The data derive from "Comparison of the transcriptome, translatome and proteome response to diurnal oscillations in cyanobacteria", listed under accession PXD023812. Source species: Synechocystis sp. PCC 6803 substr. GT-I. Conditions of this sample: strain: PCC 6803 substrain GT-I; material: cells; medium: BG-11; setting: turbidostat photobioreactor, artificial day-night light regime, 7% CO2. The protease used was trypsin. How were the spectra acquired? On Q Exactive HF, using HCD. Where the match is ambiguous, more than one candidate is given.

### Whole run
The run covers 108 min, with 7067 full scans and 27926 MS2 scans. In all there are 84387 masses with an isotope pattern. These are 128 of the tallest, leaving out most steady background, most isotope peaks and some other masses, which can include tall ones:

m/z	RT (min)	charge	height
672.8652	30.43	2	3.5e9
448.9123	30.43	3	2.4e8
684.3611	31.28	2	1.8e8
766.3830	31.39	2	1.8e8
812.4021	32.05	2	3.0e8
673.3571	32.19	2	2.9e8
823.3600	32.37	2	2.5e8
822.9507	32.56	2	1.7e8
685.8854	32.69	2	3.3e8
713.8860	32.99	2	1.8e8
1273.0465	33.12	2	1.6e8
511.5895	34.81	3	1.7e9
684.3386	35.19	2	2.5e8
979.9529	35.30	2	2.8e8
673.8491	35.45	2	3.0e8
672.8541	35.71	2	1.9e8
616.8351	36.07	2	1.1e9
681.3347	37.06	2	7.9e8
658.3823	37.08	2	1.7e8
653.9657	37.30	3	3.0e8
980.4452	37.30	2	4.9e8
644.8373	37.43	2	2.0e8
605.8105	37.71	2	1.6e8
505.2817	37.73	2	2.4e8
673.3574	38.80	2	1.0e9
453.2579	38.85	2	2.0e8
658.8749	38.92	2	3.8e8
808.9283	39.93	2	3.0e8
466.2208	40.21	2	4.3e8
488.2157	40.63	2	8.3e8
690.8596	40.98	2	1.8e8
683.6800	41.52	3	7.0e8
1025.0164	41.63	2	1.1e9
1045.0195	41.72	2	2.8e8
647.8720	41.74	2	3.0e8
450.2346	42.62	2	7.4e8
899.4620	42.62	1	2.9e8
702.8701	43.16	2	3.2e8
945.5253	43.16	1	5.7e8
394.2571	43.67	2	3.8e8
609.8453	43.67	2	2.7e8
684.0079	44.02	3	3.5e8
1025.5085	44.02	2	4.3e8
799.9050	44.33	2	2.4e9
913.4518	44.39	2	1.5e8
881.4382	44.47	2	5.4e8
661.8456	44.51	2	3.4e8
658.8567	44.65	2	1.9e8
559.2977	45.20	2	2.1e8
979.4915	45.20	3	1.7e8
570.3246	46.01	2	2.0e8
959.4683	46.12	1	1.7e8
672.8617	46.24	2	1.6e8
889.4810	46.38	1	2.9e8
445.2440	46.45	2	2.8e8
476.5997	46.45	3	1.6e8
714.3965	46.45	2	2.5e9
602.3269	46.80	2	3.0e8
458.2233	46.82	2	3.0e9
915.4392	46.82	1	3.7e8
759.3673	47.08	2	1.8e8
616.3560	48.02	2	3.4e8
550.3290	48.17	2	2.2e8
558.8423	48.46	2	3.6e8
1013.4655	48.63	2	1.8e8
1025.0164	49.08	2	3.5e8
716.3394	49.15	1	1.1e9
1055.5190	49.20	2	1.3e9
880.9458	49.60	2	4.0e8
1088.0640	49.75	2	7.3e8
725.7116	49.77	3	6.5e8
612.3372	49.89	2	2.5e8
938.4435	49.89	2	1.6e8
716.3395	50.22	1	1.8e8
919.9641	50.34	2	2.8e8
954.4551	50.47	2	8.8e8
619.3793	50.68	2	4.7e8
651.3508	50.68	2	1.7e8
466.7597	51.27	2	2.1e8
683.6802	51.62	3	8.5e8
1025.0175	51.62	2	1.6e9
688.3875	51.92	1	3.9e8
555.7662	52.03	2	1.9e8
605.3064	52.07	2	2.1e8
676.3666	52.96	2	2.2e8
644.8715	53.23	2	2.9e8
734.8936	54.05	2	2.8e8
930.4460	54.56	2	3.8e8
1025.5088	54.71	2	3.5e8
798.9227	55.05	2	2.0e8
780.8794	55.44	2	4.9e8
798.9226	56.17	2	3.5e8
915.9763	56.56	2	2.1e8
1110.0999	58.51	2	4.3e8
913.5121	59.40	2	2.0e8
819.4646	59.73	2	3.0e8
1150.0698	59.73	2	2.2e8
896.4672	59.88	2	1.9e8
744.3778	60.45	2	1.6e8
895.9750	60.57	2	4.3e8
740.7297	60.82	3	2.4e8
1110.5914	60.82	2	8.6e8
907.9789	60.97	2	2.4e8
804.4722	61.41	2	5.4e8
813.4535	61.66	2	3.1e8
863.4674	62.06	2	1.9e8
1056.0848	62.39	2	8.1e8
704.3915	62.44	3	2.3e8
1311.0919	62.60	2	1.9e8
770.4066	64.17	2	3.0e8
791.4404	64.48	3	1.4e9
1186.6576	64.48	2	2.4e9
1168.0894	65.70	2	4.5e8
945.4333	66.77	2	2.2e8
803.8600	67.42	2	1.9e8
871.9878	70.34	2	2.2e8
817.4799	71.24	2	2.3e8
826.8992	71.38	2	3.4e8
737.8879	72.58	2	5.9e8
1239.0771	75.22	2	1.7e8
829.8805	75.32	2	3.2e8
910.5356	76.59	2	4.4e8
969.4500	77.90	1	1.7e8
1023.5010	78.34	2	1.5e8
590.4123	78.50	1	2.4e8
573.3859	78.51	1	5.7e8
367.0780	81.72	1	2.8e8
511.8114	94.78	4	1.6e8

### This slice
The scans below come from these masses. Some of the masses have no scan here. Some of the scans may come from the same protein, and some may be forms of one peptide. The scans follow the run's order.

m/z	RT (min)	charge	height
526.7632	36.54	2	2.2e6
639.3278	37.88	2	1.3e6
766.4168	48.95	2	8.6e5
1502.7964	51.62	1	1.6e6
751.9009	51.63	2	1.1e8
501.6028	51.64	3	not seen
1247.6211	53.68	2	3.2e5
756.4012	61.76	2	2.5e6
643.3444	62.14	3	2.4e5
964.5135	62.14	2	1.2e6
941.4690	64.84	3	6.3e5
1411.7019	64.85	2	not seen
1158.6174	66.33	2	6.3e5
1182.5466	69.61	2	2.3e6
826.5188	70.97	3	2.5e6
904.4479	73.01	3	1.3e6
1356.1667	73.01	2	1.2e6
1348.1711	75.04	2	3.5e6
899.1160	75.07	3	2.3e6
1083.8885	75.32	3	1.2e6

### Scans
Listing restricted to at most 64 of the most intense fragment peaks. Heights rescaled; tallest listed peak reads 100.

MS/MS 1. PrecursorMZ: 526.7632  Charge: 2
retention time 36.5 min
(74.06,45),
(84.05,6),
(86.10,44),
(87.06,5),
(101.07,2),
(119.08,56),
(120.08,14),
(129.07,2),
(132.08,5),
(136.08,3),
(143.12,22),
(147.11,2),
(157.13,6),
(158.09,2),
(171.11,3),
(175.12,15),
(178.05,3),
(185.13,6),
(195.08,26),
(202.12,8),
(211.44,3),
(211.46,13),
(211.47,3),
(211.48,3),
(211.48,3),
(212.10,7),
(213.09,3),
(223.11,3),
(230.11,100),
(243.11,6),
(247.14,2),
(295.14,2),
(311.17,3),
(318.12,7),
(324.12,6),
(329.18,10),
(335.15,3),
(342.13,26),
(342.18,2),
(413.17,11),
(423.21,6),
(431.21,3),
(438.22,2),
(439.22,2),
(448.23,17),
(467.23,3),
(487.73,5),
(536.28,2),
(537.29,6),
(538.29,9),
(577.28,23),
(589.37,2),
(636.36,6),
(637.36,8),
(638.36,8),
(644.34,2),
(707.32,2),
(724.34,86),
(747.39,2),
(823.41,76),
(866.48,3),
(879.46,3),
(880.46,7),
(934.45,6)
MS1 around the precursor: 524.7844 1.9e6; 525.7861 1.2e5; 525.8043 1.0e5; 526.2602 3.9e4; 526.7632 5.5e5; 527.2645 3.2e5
Proposed peptides: {"TQVFELC(cam)R": "confident"}
Annotated peaks:
  175.12 y1+
  335.15 y2+
  448.23 y3+
  577.28 y4+
  724.34 y5+
  823.41 y6+
  230.11 b2+
  329.18 b3+
  158.09 y1-NH3+
  318.12 y2-NH3+
  431.21 y3-NH3+
  707.32 y5-NH3+
  934.45 y7-NH3+
  467.23 y7-H2O++
  212.10 b2-H2O+
  213.09 b2-NH3+
  311.17 b3-H2O+
  74.06 a1+
  202.12 a2+
  247.14 internal VF
  84.05 immonium E-H2O
  86.10 immonium L/I
  101.07 immonium Q
  120.08 immonium F

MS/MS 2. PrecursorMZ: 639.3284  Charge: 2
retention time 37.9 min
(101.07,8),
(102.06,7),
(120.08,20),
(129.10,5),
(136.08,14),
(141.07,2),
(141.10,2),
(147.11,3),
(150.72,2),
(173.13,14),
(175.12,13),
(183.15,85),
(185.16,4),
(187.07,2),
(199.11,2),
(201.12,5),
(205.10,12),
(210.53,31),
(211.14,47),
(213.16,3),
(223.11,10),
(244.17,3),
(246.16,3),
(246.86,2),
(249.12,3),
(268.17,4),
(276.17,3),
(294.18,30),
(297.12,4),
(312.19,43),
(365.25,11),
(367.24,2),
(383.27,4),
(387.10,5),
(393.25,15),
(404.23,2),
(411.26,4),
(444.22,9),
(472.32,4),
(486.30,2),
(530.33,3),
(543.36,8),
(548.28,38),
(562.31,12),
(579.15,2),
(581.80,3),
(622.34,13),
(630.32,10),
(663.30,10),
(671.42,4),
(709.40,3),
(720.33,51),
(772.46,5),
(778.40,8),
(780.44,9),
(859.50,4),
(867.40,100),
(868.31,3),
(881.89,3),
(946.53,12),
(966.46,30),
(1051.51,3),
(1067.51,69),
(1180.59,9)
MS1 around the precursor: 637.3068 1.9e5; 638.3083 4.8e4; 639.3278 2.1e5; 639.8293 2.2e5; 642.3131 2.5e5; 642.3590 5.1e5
Proposed peptides: {"PLTVFGDGSQTR": "confident"}
Annotated peaks:
  175.12 y1+
  276.17 y2+
  404.23 y3+
  548.28 y5+
  663.30 y6+
  720.33 y7+
  867.40 y8+
  966.46 y9+
  1067.51 y10+
  1180.59 y11+
  211.14 b2+
  312.19 b3+
  411.26 b4+
  581.80 y11-H2O++
  294.18 b3-H2O+
  393.25 b4-H2O+
  183.15 a2+
  383.27 a4+
  630.32 prec-H2O++
  173.13 internal TV-CO
  201.12 internal TV
  205.10 internal FG
  101.07 immonium Q
  120.08 immonium F

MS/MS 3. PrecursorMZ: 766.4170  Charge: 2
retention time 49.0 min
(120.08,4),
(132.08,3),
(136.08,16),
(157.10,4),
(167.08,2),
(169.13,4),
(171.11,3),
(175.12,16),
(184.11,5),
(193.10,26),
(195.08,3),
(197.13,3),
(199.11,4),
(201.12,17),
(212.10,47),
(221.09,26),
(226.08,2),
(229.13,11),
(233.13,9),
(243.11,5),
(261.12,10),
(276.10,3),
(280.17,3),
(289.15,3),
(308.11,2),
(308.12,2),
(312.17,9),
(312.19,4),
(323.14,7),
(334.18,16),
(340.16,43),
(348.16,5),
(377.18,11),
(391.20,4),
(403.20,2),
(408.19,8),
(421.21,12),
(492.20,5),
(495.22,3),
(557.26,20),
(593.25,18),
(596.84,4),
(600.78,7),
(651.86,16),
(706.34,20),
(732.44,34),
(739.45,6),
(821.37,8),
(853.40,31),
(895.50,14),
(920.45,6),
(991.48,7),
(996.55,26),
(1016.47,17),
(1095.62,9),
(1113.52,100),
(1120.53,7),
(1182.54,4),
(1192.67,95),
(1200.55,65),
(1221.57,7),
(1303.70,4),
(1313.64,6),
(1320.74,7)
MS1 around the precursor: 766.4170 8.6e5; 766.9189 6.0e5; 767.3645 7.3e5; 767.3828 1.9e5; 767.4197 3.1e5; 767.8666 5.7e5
Proposed peptides: no confident match
Several fragments fit a peptide of similar m/z: GYISPYFITDSDR (2+), giving y1+ 175.12, b2+ 221.09, b3+ 334.18, y3+ 377.18, b4+ 421.21, y4+ 492.20, y5+ 593.25, y6+ 706.34, y7+ 853.40, y8+ 1016.47, y9+ 1113.52, y10+ 1200.55, y11+ 1313.64

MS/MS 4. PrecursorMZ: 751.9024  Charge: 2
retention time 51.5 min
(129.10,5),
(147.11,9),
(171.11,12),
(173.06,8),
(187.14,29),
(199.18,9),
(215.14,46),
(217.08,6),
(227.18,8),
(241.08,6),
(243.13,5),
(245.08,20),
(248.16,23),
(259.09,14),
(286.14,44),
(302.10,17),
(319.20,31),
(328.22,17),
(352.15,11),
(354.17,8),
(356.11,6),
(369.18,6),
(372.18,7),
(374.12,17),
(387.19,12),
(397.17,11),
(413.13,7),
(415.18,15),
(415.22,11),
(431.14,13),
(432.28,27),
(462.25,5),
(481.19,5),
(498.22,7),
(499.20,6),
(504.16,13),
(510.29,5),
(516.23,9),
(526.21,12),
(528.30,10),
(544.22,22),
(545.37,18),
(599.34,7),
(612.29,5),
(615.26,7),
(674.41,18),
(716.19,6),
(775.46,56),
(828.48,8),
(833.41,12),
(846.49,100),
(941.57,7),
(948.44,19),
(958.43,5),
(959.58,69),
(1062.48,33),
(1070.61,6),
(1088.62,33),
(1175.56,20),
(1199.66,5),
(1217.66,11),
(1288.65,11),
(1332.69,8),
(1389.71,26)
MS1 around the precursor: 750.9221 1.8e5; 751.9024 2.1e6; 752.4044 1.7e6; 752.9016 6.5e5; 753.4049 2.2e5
Proposed peptides: {"LGDEELATEILATK": "confident"}
Annotated peaks:
  147.11 y1+
  248.16 y2+
  319.20 y3+
  432.28 y4+
  545.37 y5+
  674.41 y6+
  775.46 y7+
  846.49 y8+
  959.58 y9+
  1088.62 y10+
  1217.66 y11+
  1332.69 y12+
  1389.71 y13+
  171.11 b2+
  286.14 b3+
  415.18 b4+
  544.22 b5+
  958.43 b9+
  129.10 y1-H2O+
  828.48 y8-H2O+
  941.57 y9-H2O+
  1070.61 y10-H2O+
  1199.66 y11-H2O+
  397.17 b4-H2O+
  526.21 b5-H2O+
  387.19 a4+
  516.23 a5+
  173.06 internal GD
  199.18 internal IL-CO
  215.14 internal EL-CO
  217.08 internal DE-CO
  227.18 internal IL
  241.08 internal EE-H2O
  243.13 internal EL
  245.08 internal DE
  259.09 internal EE
  302.10 internal GDE
  354.17 internal EEL-H2O
  356.11 internal DEE-H2O
  372.18 internal EEL
  374.12 internal DEE
  415.22 internal ELAT
  431.14 internal GDEE

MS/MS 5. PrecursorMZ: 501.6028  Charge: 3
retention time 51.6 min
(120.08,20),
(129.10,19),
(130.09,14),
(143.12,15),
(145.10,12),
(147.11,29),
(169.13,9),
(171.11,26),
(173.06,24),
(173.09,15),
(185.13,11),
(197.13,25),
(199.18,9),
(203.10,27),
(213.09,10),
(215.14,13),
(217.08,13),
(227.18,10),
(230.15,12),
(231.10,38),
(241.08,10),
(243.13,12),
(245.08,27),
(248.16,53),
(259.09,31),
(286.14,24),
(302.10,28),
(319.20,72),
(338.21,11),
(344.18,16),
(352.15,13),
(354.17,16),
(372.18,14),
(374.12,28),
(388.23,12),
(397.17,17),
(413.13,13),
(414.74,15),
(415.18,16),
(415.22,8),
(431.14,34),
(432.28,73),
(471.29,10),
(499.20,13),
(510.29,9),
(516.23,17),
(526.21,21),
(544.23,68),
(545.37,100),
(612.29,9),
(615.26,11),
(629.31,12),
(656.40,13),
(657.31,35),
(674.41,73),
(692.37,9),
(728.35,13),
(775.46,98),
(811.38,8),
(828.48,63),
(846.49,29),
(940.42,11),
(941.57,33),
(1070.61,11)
Same neutral mass as scan 4, at another charge and at about the same time. The peaks in common include that scan's y1+, y2+, y3+, y4+, y5+, y6+, y7+ and y8+.
Proposed peptides: {"LGDEELATEILATK": "confident"}
Annotated peaks:
  147.11 y1+
  248.16 y2+
  319.20 y3+
  432.28 y4+
  545.37 y5+
  674.41 y6+
  775.46 y7+
  388.23 y7++
  846.49 y8+
  171.11 b2+
  286.14 b3+
  415.18 b4+
  544.23 b5+
  657.31 b6+
  728.35 b7+
  129.10 y1-H2O+
  130.09 y1-NH3+
  230.15 y2-H2O+
  656.40 y6-H2O+
  828.48 y8-H2O+
  414.74 y8-H2O++
  941.57 y9-H2O+
  471.29 y9-H2O++
  1070.61 y10-H2O+
  397.17 b4-H2O+
  526.21 b5-H2O+
  811.38 b8-H2O+
  940.42 b9-H2O+
  143.12 a2+
  516.23 a5+
  629.31 a6+
  145.10 internal AT-CO
  173.06 internal GD
  173.09 internal AT
  185.13 internal LA
  199.18 internal IL-CO
  203.10 internal TE-CO
  213.09 internal TE-H2O
  215.14 internal EL-CO
  217.08 internal DE-CO
  227.18 internal IL
  231.10 internal TE
  241.08 internal EE-H2O
  243.13 internal EL
  245.08 internal DE
  259.09 internal EE
  302.10 internal GDE
  344.18 internal TEI
  354.17 internal EEL-H2O
  372.18 internal EEL
  374.12 internal DEE
  415.22 internal ELAT
  431.14 internal GDEE

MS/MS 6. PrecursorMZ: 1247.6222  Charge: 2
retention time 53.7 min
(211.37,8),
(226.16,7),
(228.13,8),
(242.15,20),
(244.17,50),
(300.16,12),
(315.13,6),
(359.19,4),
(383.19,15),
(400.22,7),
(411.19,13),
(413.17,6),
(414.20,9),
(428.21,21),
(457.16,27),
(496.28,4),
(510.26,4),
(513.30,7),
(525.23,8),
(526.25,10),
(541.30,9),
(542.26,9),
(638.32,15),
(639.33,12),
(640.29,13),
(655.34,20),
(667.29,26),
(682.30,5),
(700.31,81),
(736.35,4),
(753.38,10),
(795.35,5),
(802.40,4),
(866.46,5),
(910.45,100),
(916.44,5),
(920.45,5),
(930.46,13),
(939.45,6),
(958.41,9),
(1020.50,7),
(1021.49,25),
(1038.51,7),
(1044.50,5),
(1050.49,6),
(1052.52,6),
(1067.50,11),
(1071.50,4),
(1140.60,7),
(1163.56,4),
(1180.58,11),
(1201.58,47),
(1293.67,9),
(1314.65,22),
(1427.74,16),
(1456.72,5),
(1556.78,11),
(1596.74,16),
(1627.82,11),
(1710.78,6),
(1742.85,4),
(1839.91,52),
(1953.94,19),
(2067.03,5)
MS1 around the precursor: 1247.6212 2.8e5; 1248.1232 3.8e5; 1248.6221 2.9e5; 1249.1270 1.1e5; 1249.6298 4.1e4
Proposed peptides: {"IQN(deam)AINPDAELIYQPLPEDDPK": "fairly confident"}
Annotated peaks:
  244.17 y2+
  359.19 y3+
  700.31 y6+
  910.45 y8+
  1038.51 y9+
  1201.58 y10+
  1314.65 y11+
  1427.74 y12+
  1556.78 y13+
  1627.82 y14+
  1742.85 y15+
  1839.91 y16+
  920.45 y16++
  1953.94 y17+
  2067.03 y18+
  242.15 b2+
  428.21 b4+
  541.30 b5+
  655.34 b6+
  1067.50 b10+
  1180.58 b11+
  1293.67 b12+
  1456.72 b13+
  226.16 y2-H2O+
  682.30 y6-H2O+
  1020.50 y9-H2O+
  1021.49 y9-NH3+
  411.19 b4-NH3+
  638.32 b6-NH3+
  1163.56 b11-NH3+
  400.22 a4+
  513.30 a5+
  228.13 internal IN
  300.16 internal N(deam)AI
  315.13 internal QN(deam)A
  413.17 internal PDAE
  414.20 internal N(deam)AIN
  457.16 internal PEDD
  526.25 internal PDAEL
  639.33 internal PDAELI
  667.29 internal PLPEDD

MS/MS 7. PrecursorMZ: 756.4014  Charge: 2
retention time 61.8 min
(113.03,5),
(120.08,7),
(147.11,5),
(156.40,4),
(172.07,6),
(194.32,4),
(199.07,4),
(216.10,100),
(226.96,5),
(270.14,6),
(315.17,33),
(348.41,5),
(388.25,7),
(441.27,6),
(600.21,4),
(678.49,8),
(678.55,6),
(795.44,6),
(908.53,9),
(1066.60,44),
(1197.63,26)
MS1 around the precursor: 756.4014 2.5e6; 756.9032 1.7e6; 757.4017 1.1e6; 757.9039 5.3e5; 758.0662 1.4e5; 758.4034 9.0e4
Proposed peptides: {"TNVMGTLYMLGLAK": "confident"}
Annotated peaks:
  147.11 y1+
  388.25 y4+
  795.44 y7+
  908.53 y8+
  1066.60 y10+
  1197.63 y11+
  216.10 b2+
  315.17 b3+
  199.07 b2-NH3+

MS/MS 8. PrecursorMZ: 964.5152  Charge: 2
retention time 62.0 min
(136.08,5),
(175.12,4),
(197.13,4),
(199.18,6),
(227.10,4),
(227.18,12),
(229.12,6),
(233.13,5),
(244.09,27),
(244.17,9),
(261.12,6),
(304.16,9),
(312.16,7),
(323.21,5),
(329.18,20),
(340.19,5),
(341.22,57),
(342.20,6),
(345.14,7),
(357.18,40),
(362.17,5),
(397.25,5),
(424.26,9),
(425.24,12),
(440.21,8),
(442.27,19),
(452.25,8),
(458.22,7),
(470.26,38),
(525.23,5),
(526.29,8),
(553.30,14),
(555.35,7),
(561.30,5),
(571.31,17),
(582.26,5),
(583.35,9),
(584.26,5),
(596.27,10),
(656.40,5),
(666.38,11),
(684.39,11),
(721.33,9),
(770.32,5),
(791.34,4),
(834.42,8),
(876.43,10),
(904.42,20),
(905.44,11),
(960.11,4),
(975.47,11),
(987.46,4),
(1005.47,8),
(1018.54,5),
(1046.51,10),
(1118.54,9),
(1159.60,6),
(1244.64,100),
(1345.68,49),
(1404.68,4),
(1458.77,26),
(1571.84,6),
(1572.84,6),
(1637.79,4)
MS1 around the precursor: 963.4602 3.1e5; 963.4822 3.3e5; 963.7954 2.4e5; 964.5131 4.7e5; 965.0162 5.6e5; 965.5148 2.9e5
Proposed peptides: {"GADLLLTPELALC(cam)GYPPK": "confident"}
Annotated peaks:
  244.17 y2+
  341.22 y3+
  561.30 y5+
  721.33 y6+
  834.42 y7+
  1018.54 y9+
  1244.64 y11+
  1345.68 y12+
  1458.77 y13+
  1571.84 y14+
  244.09 b3+
  357.18 b4+
  470.26 b5+
  583.35 b6+
  684.39 b7+
  323.21 y3-H2O+
  452.25 b5-H2O+
  666.38 b7-H2O+
  329.18 a4+
  442.27 a5+
  555.35 a6+
  656.40 a7+
  199.18 internal LL-CO
  227.10 internal PE
  227.18 internal LL
  229.12 internal DL
  233.13 internal YP-CO
  261.12 internal YP
  340.19 internal PEL
  342.20 internal DLL
  136.08 immonium Y
  1572.84 y14+ M+1

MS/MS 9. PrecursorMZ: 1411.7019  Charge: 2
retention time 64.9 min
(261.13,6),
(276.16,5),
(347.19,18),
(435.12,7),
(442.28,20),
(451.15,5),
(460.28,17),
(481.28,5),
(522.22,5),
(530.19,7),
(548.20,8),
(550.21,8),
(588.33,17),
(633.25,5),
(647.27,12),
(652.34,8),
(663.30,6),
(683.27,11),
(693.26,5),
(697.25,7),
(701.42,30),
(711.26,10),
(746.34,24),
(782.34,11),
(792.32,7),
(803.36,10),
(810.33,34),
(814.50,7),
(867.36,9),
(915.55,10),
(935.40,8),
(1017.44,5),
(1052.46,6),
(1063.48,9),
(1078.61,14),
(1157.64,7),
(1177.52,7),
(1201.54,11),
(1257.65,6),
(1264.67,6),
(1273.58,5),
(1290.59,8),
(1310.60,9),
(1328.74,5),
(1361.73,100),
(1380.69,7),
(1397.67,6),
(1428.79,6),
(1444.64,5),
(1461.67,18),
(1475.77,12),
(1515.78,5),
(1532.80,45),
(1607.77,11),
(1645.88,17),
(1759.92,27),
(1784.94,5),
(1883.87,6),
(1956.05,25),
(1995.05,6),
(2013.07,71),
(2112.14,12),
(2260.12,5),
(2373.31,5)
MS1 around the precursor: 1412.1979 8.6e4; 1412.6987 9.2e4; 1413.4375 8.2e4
Proposed peptides: {"LM(ox)N(deam)GDYVGPVNLGNPGEYTILQLAEK": "fairly confident"}
Annotated peaks:
  276.16 y2+
  347.19 y3+
  460.28 y4+
  588.33 y5+
  701.42 y6+
  814.50 y7+
  915.55 y8+
  1078.61 y9+
  1264.67 y11+
  1361.73 y12+
  1475.77 y13+
  1532.80 y14+
  1645.88 y15+
  1759.92 y16+
  1956.05 y18+
  2013.07 y19+
  2112.14 y20+
  261.13 b2+
  548.20 b5+
  711.26 b6+
  810.33 b7+
  867.36 b8+
  1063.48 b10+
  1177.52 b11+
  1290.59 b12+
  1461.67 b14+
  1515.78 y14-NH3+
  1995.05 y19-H2O+
  530.19 b5-H2O+
  647.27 b6-CH4SO+
  693.26 b6-H2O+
  746.34 b7-CH4SO+
  792.32 b7-H2O+
  803.36 b8-CH4SO+
  1273.58 b12-NH3+
  1397.67 b14-CH4SO+
  1444.64 b14-NH3+
  683.27 a6+
  782.34 a7+
  435.12 internal M(ox)N(deam)GD
  451.15 internal N(deam)GDY
  481.28 internal PVNLG

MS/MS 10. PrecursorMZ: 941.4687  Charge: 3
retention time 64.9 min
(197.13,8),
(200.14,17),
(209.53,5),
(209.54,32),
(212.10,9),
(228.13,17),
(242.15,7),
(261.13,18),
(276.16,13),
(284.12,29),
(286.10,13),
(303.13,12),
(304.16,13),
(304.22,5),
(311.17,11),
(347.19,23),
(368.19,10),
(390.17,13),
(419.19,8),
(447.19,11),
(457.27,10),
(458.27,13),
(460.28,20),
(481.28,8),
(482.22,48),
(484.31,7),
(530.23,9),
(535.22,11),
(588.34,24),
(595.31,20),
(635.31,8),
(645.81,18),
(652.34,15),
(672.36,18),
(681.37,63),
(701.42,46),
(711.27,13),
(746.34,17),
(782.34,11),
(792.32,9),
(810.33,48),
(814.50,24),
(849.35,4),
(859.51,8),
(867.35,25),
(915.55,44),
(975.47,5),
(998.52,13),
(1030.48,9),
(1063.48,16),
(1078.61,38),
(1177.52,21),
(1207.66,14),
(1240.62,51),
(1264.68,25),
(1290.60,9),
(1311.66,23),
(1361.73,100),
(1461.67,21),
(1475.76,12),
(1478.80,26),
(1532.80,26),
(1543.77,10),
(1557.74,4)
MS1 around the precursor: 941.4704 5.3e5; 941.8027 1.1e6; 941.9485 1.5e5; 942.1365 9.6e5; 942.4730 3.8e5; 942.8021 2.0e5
The same neutral mass as scan 9, at another charge and at about the same time. Recurring here: that scan's y6+, y7+, y8+, y9+, y11+, y12+, y13+ and y14+.
Proposed peptides: {"LM(ox)N(deam)GDYVGPVNLGNPGEYTILQLAEK": "fairly confident"}
Annotated peaks:
  276.16 y2+
  347.19 y3+
  460.28 y4+
  588.34 y5+
  701.42 y6+
  814.50 y7+
  915.55 y8+
  1078.61 y9+
  1207.66 y10+
  1264.68 y11+
  1361.73 y12+
  681.37 y12++
  1475.76 y13+
  1532.80 y14+
  261.13 b2+
  711.27 b6+
  810.33 b7+
  867.35 b8+
  1063.48 b10+
  1177.52 b11+
  1290.60 b12+
  1461.67 b14+
  672.36 y12-H2O++
  998.52 y19-NH3++
  197.13 b2-CH4SO+
  746.34 b7-CH4SO+
  792.32 b7-H2O+
  849.35 b8-H2O+
  782.34 a7+
  200.14 internal NL-CO
  212.10 internal NP
  228.13 internal NL
  242.15 internal LQ
  284.12 internal PGE
  311.17 internal PVN
  368.19 internal GPVN
  447.19 internal PGEY
  481.28 internal PVNLG

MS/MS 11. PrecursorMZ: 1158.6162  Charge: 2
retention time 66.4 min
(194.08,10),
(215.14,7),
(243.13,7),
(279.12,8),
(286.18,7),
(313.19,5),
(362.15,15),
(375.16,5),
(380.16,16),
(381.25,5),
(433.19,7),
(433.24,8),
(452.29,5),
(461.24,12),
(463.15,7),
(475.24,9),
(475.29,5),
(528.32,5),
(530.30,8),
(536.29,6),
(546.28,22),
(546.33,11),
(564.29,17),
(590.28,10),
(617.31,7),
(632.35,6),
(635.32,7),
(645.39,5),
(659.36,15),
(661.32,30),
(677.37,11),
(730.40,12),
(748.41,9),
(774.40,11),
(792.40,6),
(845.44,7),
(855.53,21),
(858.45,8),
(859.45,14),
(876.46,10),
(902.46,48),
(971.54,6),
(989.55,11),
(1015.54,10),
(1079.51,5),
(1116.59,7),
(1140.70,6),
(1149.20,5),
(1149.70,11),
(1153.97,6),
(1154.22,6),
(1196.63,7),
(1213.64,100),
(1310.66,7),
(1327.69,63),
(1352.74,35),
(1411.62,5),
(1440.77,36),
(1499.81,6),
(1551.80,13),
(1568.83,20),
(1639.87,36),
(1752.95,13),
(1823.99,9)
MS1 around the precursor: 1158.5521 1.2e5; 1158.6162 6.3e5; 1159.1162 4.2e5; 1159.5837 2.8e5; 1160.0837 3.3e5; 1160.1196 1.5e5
Proposed peptides: {"MFTIALAQLNPTIGAIAENAEK": "confident"}
Annotated peaks:
  461.24 y4+
  590.28 y5+
  661.32 y6+
  774.40 y7+
  845.44 y8+
  902.46 y9+
  1015.54 y10+
  1116.59 y11+
  1213.64 y12+
  1327.69 y13+
  1440.77 y14+
  1568.83 y15+
  1639.87 y16+
  1752.95 y17+
  1823.99 y18+
  279.12 b2+
  380.16 b3+
  564.29 b5+
  677.37 b6+
  748.41 b7+
  876.46 b8+
  989.55 b9+
  1310.66 y13-NH3+
  1551.80 y15-NH3+
  362.15 b3-H2O+
  475.24 b4-H2O+
  546.28 b5-H2O+
  659.36 b6-H2O+
  730.40 b7-H2O+
  858.45 b8-H2O+
  971.54 b9-H2O+
  536.29 a5+
  215.14 internal TI
  286.18 internal TIA
  313.19 internal LAQ
  433.24 internal FTIA

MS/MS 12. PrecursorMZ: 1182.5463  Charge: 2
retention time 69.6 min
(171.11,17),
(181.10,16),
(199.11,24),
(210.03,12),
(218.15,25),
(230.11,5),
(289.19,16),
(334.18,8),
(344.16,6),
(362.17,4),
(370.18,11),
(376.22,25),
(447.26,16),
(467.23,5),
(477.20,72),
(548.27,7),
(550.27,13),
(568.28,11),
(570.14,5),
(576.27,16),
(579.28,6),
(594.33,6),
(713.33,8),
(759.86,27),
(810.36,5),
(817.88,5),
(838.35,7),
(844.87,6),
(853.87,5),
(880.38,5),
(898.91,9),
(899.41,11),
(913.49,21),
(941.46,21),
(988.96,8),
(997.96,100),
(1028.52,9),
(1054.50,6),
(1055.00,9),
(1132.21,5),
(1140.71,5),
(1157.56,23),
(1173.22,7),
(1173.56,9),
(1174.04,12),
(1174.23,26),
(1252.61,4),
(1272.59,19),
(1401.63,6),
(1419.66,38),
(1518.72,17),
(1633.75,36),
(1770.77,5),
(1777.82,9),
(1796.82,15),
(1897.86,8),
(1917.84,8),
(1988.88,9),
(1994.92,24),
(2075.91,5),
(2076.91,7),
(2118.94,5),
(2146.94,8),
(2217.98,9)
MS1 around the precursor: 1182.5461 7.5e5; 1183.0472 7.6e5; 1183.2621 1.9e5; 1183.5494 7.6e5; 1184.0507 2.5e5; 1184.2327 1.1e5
Proposed peptides: {"C(pyrocam)LLPTYDVFDEDRYFASAAK": "leaning"}
Annotated peaks:
  218.15 y2+
  289.19 y3+
  376.22 y4+
  447.26 y5+
  594.33 y6+
  913.49 y8+
  1028.52 y9+
  1157.56 y10+
  579.28 y10++
  1272.59 y11+
  1419.66 y12+
  1518.72 y13+
  759.86 y13++
  1633.75 y14+
  1796.82 y15+
  898.91 y15++
  1897.86 y16+
  1994.92 y17+
  997.96 y17++
  1054.50 y18++
  370.18 b3+
  467.23 b4+
  568.28 b5+
  1770.77 b14+
  1917.84 b15+
  1988.88 b16+
  2075.91 b17+
  2146.94 b18+
  2217.98 b19+
  1401.63 y12-H2O+
  988.96 y17-H2O++
  550.27 b5-H2O+
  713.33 b6-H2O+
  2118.94 a18+
  1174.04 prec-NH3++
  171.11 internal PT-CO
  181.10 internal PT-H2O
  199.11 internal PT
  230.11 internal ASA
  344.16 internal PTY-H2O
  362.17 internal PTY
  477.20 internal PTYD
  576.27 internal PTYDV
  899.41 y15++ M+1
  1055.00 y18++ M+1
  2076.91 b17+ M+1

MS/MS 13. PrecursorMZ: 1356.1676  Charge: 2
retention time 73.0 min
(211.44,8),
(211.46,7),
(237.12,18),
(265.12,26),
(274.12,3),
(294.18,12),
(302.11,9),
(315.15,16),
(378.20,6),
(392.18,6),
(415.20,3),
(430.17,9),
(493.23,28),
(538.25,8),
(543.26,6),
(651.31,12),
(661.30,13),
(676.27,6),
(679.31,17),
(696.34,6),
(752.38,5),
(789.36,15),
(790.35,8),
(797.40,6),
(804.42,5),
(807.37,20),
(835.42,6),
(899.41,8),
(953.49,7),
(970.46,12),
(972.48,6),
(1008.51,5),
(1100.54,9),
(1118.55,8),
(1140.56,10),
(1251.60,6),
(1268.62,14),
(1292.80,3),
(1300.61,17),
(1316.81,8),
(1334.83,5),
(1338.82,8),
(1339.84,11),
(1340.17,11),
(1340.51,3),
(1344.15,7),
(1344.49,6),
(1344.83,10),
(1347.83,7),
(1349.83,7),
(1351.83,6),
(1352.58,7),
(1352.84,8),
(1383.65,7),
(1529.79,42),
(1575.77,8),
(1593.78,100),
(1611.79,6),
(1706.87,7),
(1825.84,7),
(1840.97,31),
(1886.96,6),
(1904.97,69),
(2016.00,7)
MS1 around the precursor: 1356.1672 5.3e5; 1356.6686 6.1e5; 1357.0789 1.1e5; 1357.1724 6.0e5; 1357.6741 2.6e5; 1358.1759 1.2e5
Proposed peptides: {"TYLDWQPTIPLDQGLAM(ox)TIEDFK": "confident"}
Annotated peaks:
  294.18 y2+
  538.25 y4+
  752.38 y6+
  899.41 y7+
  970.46 y8+
  1140.56 y10+
  1268.62 y11+
  1383.65 y12+
  1593.78 y14+
  797.40 y14++
  1706.87 y15+
  1904.97 y17+
  265.12 b2+
  378.20 b3+
  493.23 b4+
  679.31 b5+
  807.37 b6+
  1118.55 b9+
  392.18 y3-NH3+
  835.42 y7-CH4SO+
  1251.60 y11-NH3+
  1529.79 y14-CH4SO+
  1575.77 y14-H2O+
  1840.97 y17-CH4SO+
  1886.96 y17-H2O+
  2016.00 y18-NH3+
  1008.51 y18-NH3++
  661.30 b5-H2O+
  789.36 b6-H2O+
  1100.54 b9-H2O+
  237.12 a2+
  651.31 a5+
  274.12 internal DW-CO
  302.11 internal DW
  315.15 internal WQ
  415.20 internal LDW
  430.17 internal DWQ
  543.26 internal LDWQ

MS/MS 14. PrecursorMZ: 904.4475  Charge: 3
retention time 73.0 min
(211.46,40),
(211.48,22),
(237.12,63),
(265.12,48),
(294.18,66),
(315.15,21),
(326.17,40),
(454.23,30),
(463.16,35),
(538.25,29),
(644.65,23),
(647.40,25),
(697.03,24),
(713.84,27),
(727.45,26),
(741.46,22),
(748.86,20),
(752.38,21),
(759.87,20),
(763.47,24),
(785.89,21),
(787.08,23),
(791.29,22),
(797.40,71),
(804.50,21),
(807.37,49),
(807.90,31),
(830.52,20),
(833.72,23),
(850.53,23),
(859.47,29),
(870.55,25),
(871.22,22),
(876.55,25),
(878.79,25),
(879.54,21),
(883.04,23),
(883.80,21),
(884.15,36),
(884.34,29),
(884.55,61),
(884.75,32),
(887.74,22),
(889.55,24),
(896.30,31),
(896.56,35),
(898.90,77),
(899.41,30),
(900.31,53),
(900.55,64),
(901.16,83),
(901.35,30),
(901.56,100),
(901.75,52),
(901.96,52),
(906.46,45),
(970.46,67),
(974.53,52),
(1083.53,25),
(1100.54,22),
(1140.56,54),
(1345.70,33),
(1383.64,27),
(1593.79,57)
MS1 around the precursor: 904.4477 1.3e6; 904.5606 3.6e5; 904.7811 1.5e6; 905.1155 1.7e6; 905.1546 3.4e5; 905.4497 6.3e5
The same neutral mass as scan 13, at another charge and at about the same time. Recurring here: that scan's y4+, y6+, y7+, y8+, y10+, y12+, y14+ and y14++.
Proposed peptides: {"TYLDWQPTIPLDQGLAM(ox)TIEDFK": "confident"}
Annotated peaks:
  294.18 y2+
  538.25 y4+
  326.17 y5++
  752.38 y6+
  899.41 y7+
  970.46 y8+
  1140.56 y10+
  1383.64 y12+
  748.86 y13++
  1593.79 y14+
  797.40 y14++
  265.12 b2+
  807.37 b6+
  906.46 y8-CH4SO+
  1100.54 b9-H2O+
  237.12 a2+
  454.23 internal PLDQ

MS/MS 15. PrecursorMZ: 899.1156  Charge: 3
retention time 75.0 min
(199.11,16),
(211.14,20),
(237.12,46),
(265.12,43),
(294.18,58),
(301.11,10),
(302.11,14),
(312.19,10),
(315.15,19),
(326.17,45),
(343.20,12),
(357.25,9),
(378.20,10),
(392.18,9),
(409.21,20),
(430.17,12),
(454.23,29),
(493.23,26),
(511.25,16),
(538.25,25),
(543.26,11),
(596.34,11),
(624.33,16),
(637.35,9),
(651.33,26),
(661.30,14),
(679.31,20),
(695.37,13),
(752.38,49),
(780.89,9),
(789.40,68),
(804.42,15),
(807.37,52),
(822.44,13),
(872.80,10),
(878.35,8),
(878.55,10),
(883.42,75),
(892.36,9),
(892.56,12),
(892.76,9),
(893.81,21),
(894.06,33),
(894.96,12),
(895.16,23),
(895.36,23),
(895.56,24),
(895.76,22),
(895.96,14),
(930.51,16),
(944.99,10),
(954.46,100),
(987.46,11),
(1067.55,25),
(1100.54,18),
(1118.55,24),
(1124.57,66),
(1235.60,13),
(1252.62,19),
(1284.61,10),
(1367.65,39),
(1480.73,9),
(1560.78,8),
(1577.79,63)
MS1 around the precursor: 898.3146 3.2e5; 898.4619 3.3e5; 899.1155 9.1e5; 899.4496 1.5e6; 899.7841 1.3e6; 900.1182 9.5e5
Relative to scan 13, the neutral mass is about 16.00 Da lighter. Recurring here: scan 13's b3+, b4+, b5+, b6+, b9+, y2+, y4+ and y6+. Moved by the same mass: scan 13's y7+ to 883.42, y8+ to 954.46, y10+ to 1124.57, y11+ to 1252.62, y12+ to 1367.65.
Proposed peptides: {"TYLDWQPTIPLDQGLAMTIEDFK": "confident"}
Annotated peaks:
  294.18 y2+
  409.21 y3+
  538.25 y4+
  651.33 y5+
  326.17 y5++
  752.38 y6+
  883.42 y7+
  954.46 y8+
  1067.55 y9+
  1124.57 y10+
  1252.62 y11+
  1367.65 y12+
  1480.73 y13+
  1577.79 y14+
  789.40 y14++
  944.99 y17++
  265.12 b2+
  378.20 b3+
  493.23 b4+
  679.31 b5+
  807.37 b6+
  1118.55 b9+
  392.18 y3-NH3+
  1235.60 y11-NH3+
  780.89 y14-NH3++
  661.30 b5-H2O+
  987.46 b8-H2O+
  1100.54 b9-H2O+
  237.12 a2+
  199.11 internal PT
  211.14 internal IP
  301.11 internal DQG
  302.11 internal DW
  312.19 internal PTI
  315.15 internal WQ
  430.17 internal DWQ
  454.23 internal PLDQ
  511.25 internal PLDQG
  543.26 internal LDWQ
  624.33 internal PLDQGL
  637.35 internal PTIPLD

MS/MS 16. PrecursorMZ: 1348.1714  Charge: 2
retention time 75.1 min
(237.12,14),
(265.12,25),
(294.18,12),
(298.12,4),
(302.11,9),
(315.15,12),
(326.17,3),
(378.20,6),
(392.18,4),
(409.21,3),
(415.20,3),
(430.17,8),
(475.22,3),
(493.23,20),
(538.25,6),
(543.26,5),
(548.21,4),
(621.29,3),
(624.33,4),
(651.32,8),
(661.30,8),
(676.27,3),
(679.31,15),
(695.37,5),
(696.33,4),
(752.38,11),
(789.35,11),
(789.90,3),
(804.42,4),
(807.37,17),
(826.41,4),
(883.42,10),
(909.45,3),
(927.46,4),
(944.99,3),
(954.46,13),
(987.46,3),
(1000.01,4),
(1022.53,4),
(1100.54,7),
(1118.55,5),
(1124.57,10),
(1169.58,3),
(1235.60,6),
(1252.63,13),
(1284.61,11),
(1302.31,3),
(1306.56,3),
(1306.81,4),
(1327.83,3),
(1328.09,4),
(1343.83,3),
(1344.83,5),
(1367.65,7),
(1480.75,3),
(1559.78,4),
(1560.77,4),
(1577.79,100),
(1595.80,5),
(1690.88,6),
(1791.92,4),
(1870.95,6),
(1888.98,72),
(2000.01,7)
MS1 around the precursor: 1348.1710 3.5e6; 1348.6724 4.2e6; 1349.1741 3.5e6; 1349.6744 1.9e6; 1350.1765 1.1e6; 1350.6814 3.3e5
The same neutral mass as scan 15, at another charge and at about the same time. Recurring here: scan 15's y7+, y8+, y10+, y11+, y12+, y13+, y14+ and y17++.
Proposed peptides: {"TYLDWQPTIPLDQGLAMTIEDFK": "confident"}
Annotated peaks:
  294.18 y2+
  409.21 y3+
  538.25 y4+
  752.38 y6+
  883.42 y7+
  954.46 y8+
  1124.57 y10+
  1252.63 y11+
  1367.65 y12+
  1480.75 y13+
  1577.79 y14+
  1690.88 y15+
  1791.92 y16+
  1888.98 y17+
  944.99 y17++
  265.12 b2+
  378.20 b3+
  493.23 b4+
  679.31 b5+
  807.37 b6+
  1118.55 b9+
  392.18 y3-NH3+
  1235.60 y11-NH3+
  1559.78 y14-H2O+
  1560.77 y14-NH3+
  1870.95 y17-H2O+
  2000.01 y18-NH3+
  1000.01 y18-H2O++
  475.22 b4-H2O+
  661.30 b5-H2O+
  789.35 b6-H2O+
  987.46 b8-H2O+
  1100.54 b9-H2O+
  237.12 a2+
  651.32 a5+
  302.11 internal DW
  315.15 internal WQ
  326.17 internal PLD
  415.20 internal LDW
  430.17 internal DWQ
  543.26 internal LDWQ
  624.33 internal PLDQGL

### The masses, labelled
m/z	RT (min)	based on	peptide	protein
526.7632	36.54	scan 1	TQVFELC(cam)R	nadE
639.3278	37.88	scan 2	PLTVFGDGSQTR	rfbB
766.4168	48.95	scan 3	unknown	-
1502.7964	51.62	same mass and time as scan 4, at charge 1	LGDEELATEILATK	rpmC
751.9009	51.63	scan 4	LGDEELATEILATK	rpmC
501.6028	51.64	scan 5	LGDEELATEILATK	rpmC
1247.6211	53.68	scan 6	IQN(deam)AINPDAELIYQPLPEDDPK	rfbB
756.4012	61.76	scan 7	TNVMGTLYMLGLAK	rfbB
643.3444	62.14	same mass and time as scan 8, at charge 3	GADLLLTPELALC(cam)GYPPK	nadE
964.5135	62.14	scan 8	GADLLLTPELALC(cam)GYPPK	nadE
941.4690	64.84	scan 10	LM(ox)N(deam)GDYVGPVNLGNPGEYTILQLAEK	rfbB
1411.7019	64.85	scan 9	LM(ox)N(deam)GDYVGPVNLGNPGEYTILQLAEK	rfbB
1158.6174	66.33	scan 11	MFTIALAQLNPTIGAIAENAEK	nadE
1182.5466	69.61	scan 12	C(pyrocam)LLPTYDVFDEDRYFASAAK (uncertain)	nadE, if the peptide is right
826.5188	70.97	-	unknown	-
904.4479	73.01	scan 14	TYLDWQPTIPLDQGLAM(ox)TIEDFK	rfbB
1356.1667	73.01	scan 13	TYLDWQPTIPLDQGLAM(ox)TIEDFK	rfbB
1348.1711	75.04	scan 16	TYLDWQPTIPLDQGLAMTIEDFK	rfbB
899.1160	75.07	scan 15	TYLDWQPTIPLDQGLAMTIEDFK	rfbB
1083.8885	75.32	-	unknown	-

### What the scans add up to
- Scans 1, 8 and 11: 3 peptides of Glutamine-dependent NAD(+) synthetase (nadE, P74292). These scans cover residues 1-22, 34-51 and 441-448 of its 558 residues. Scan 12 may belong here too.
- Scans 2, 6, 7, 9, 10, 13, 14, 15 and 16: 5 peptides of UDP-glucuronate decarboxylase (rfbB, P74036). These scans cover residues 109-122, 217-228, 243-290 and 301-323 of its 328 residues.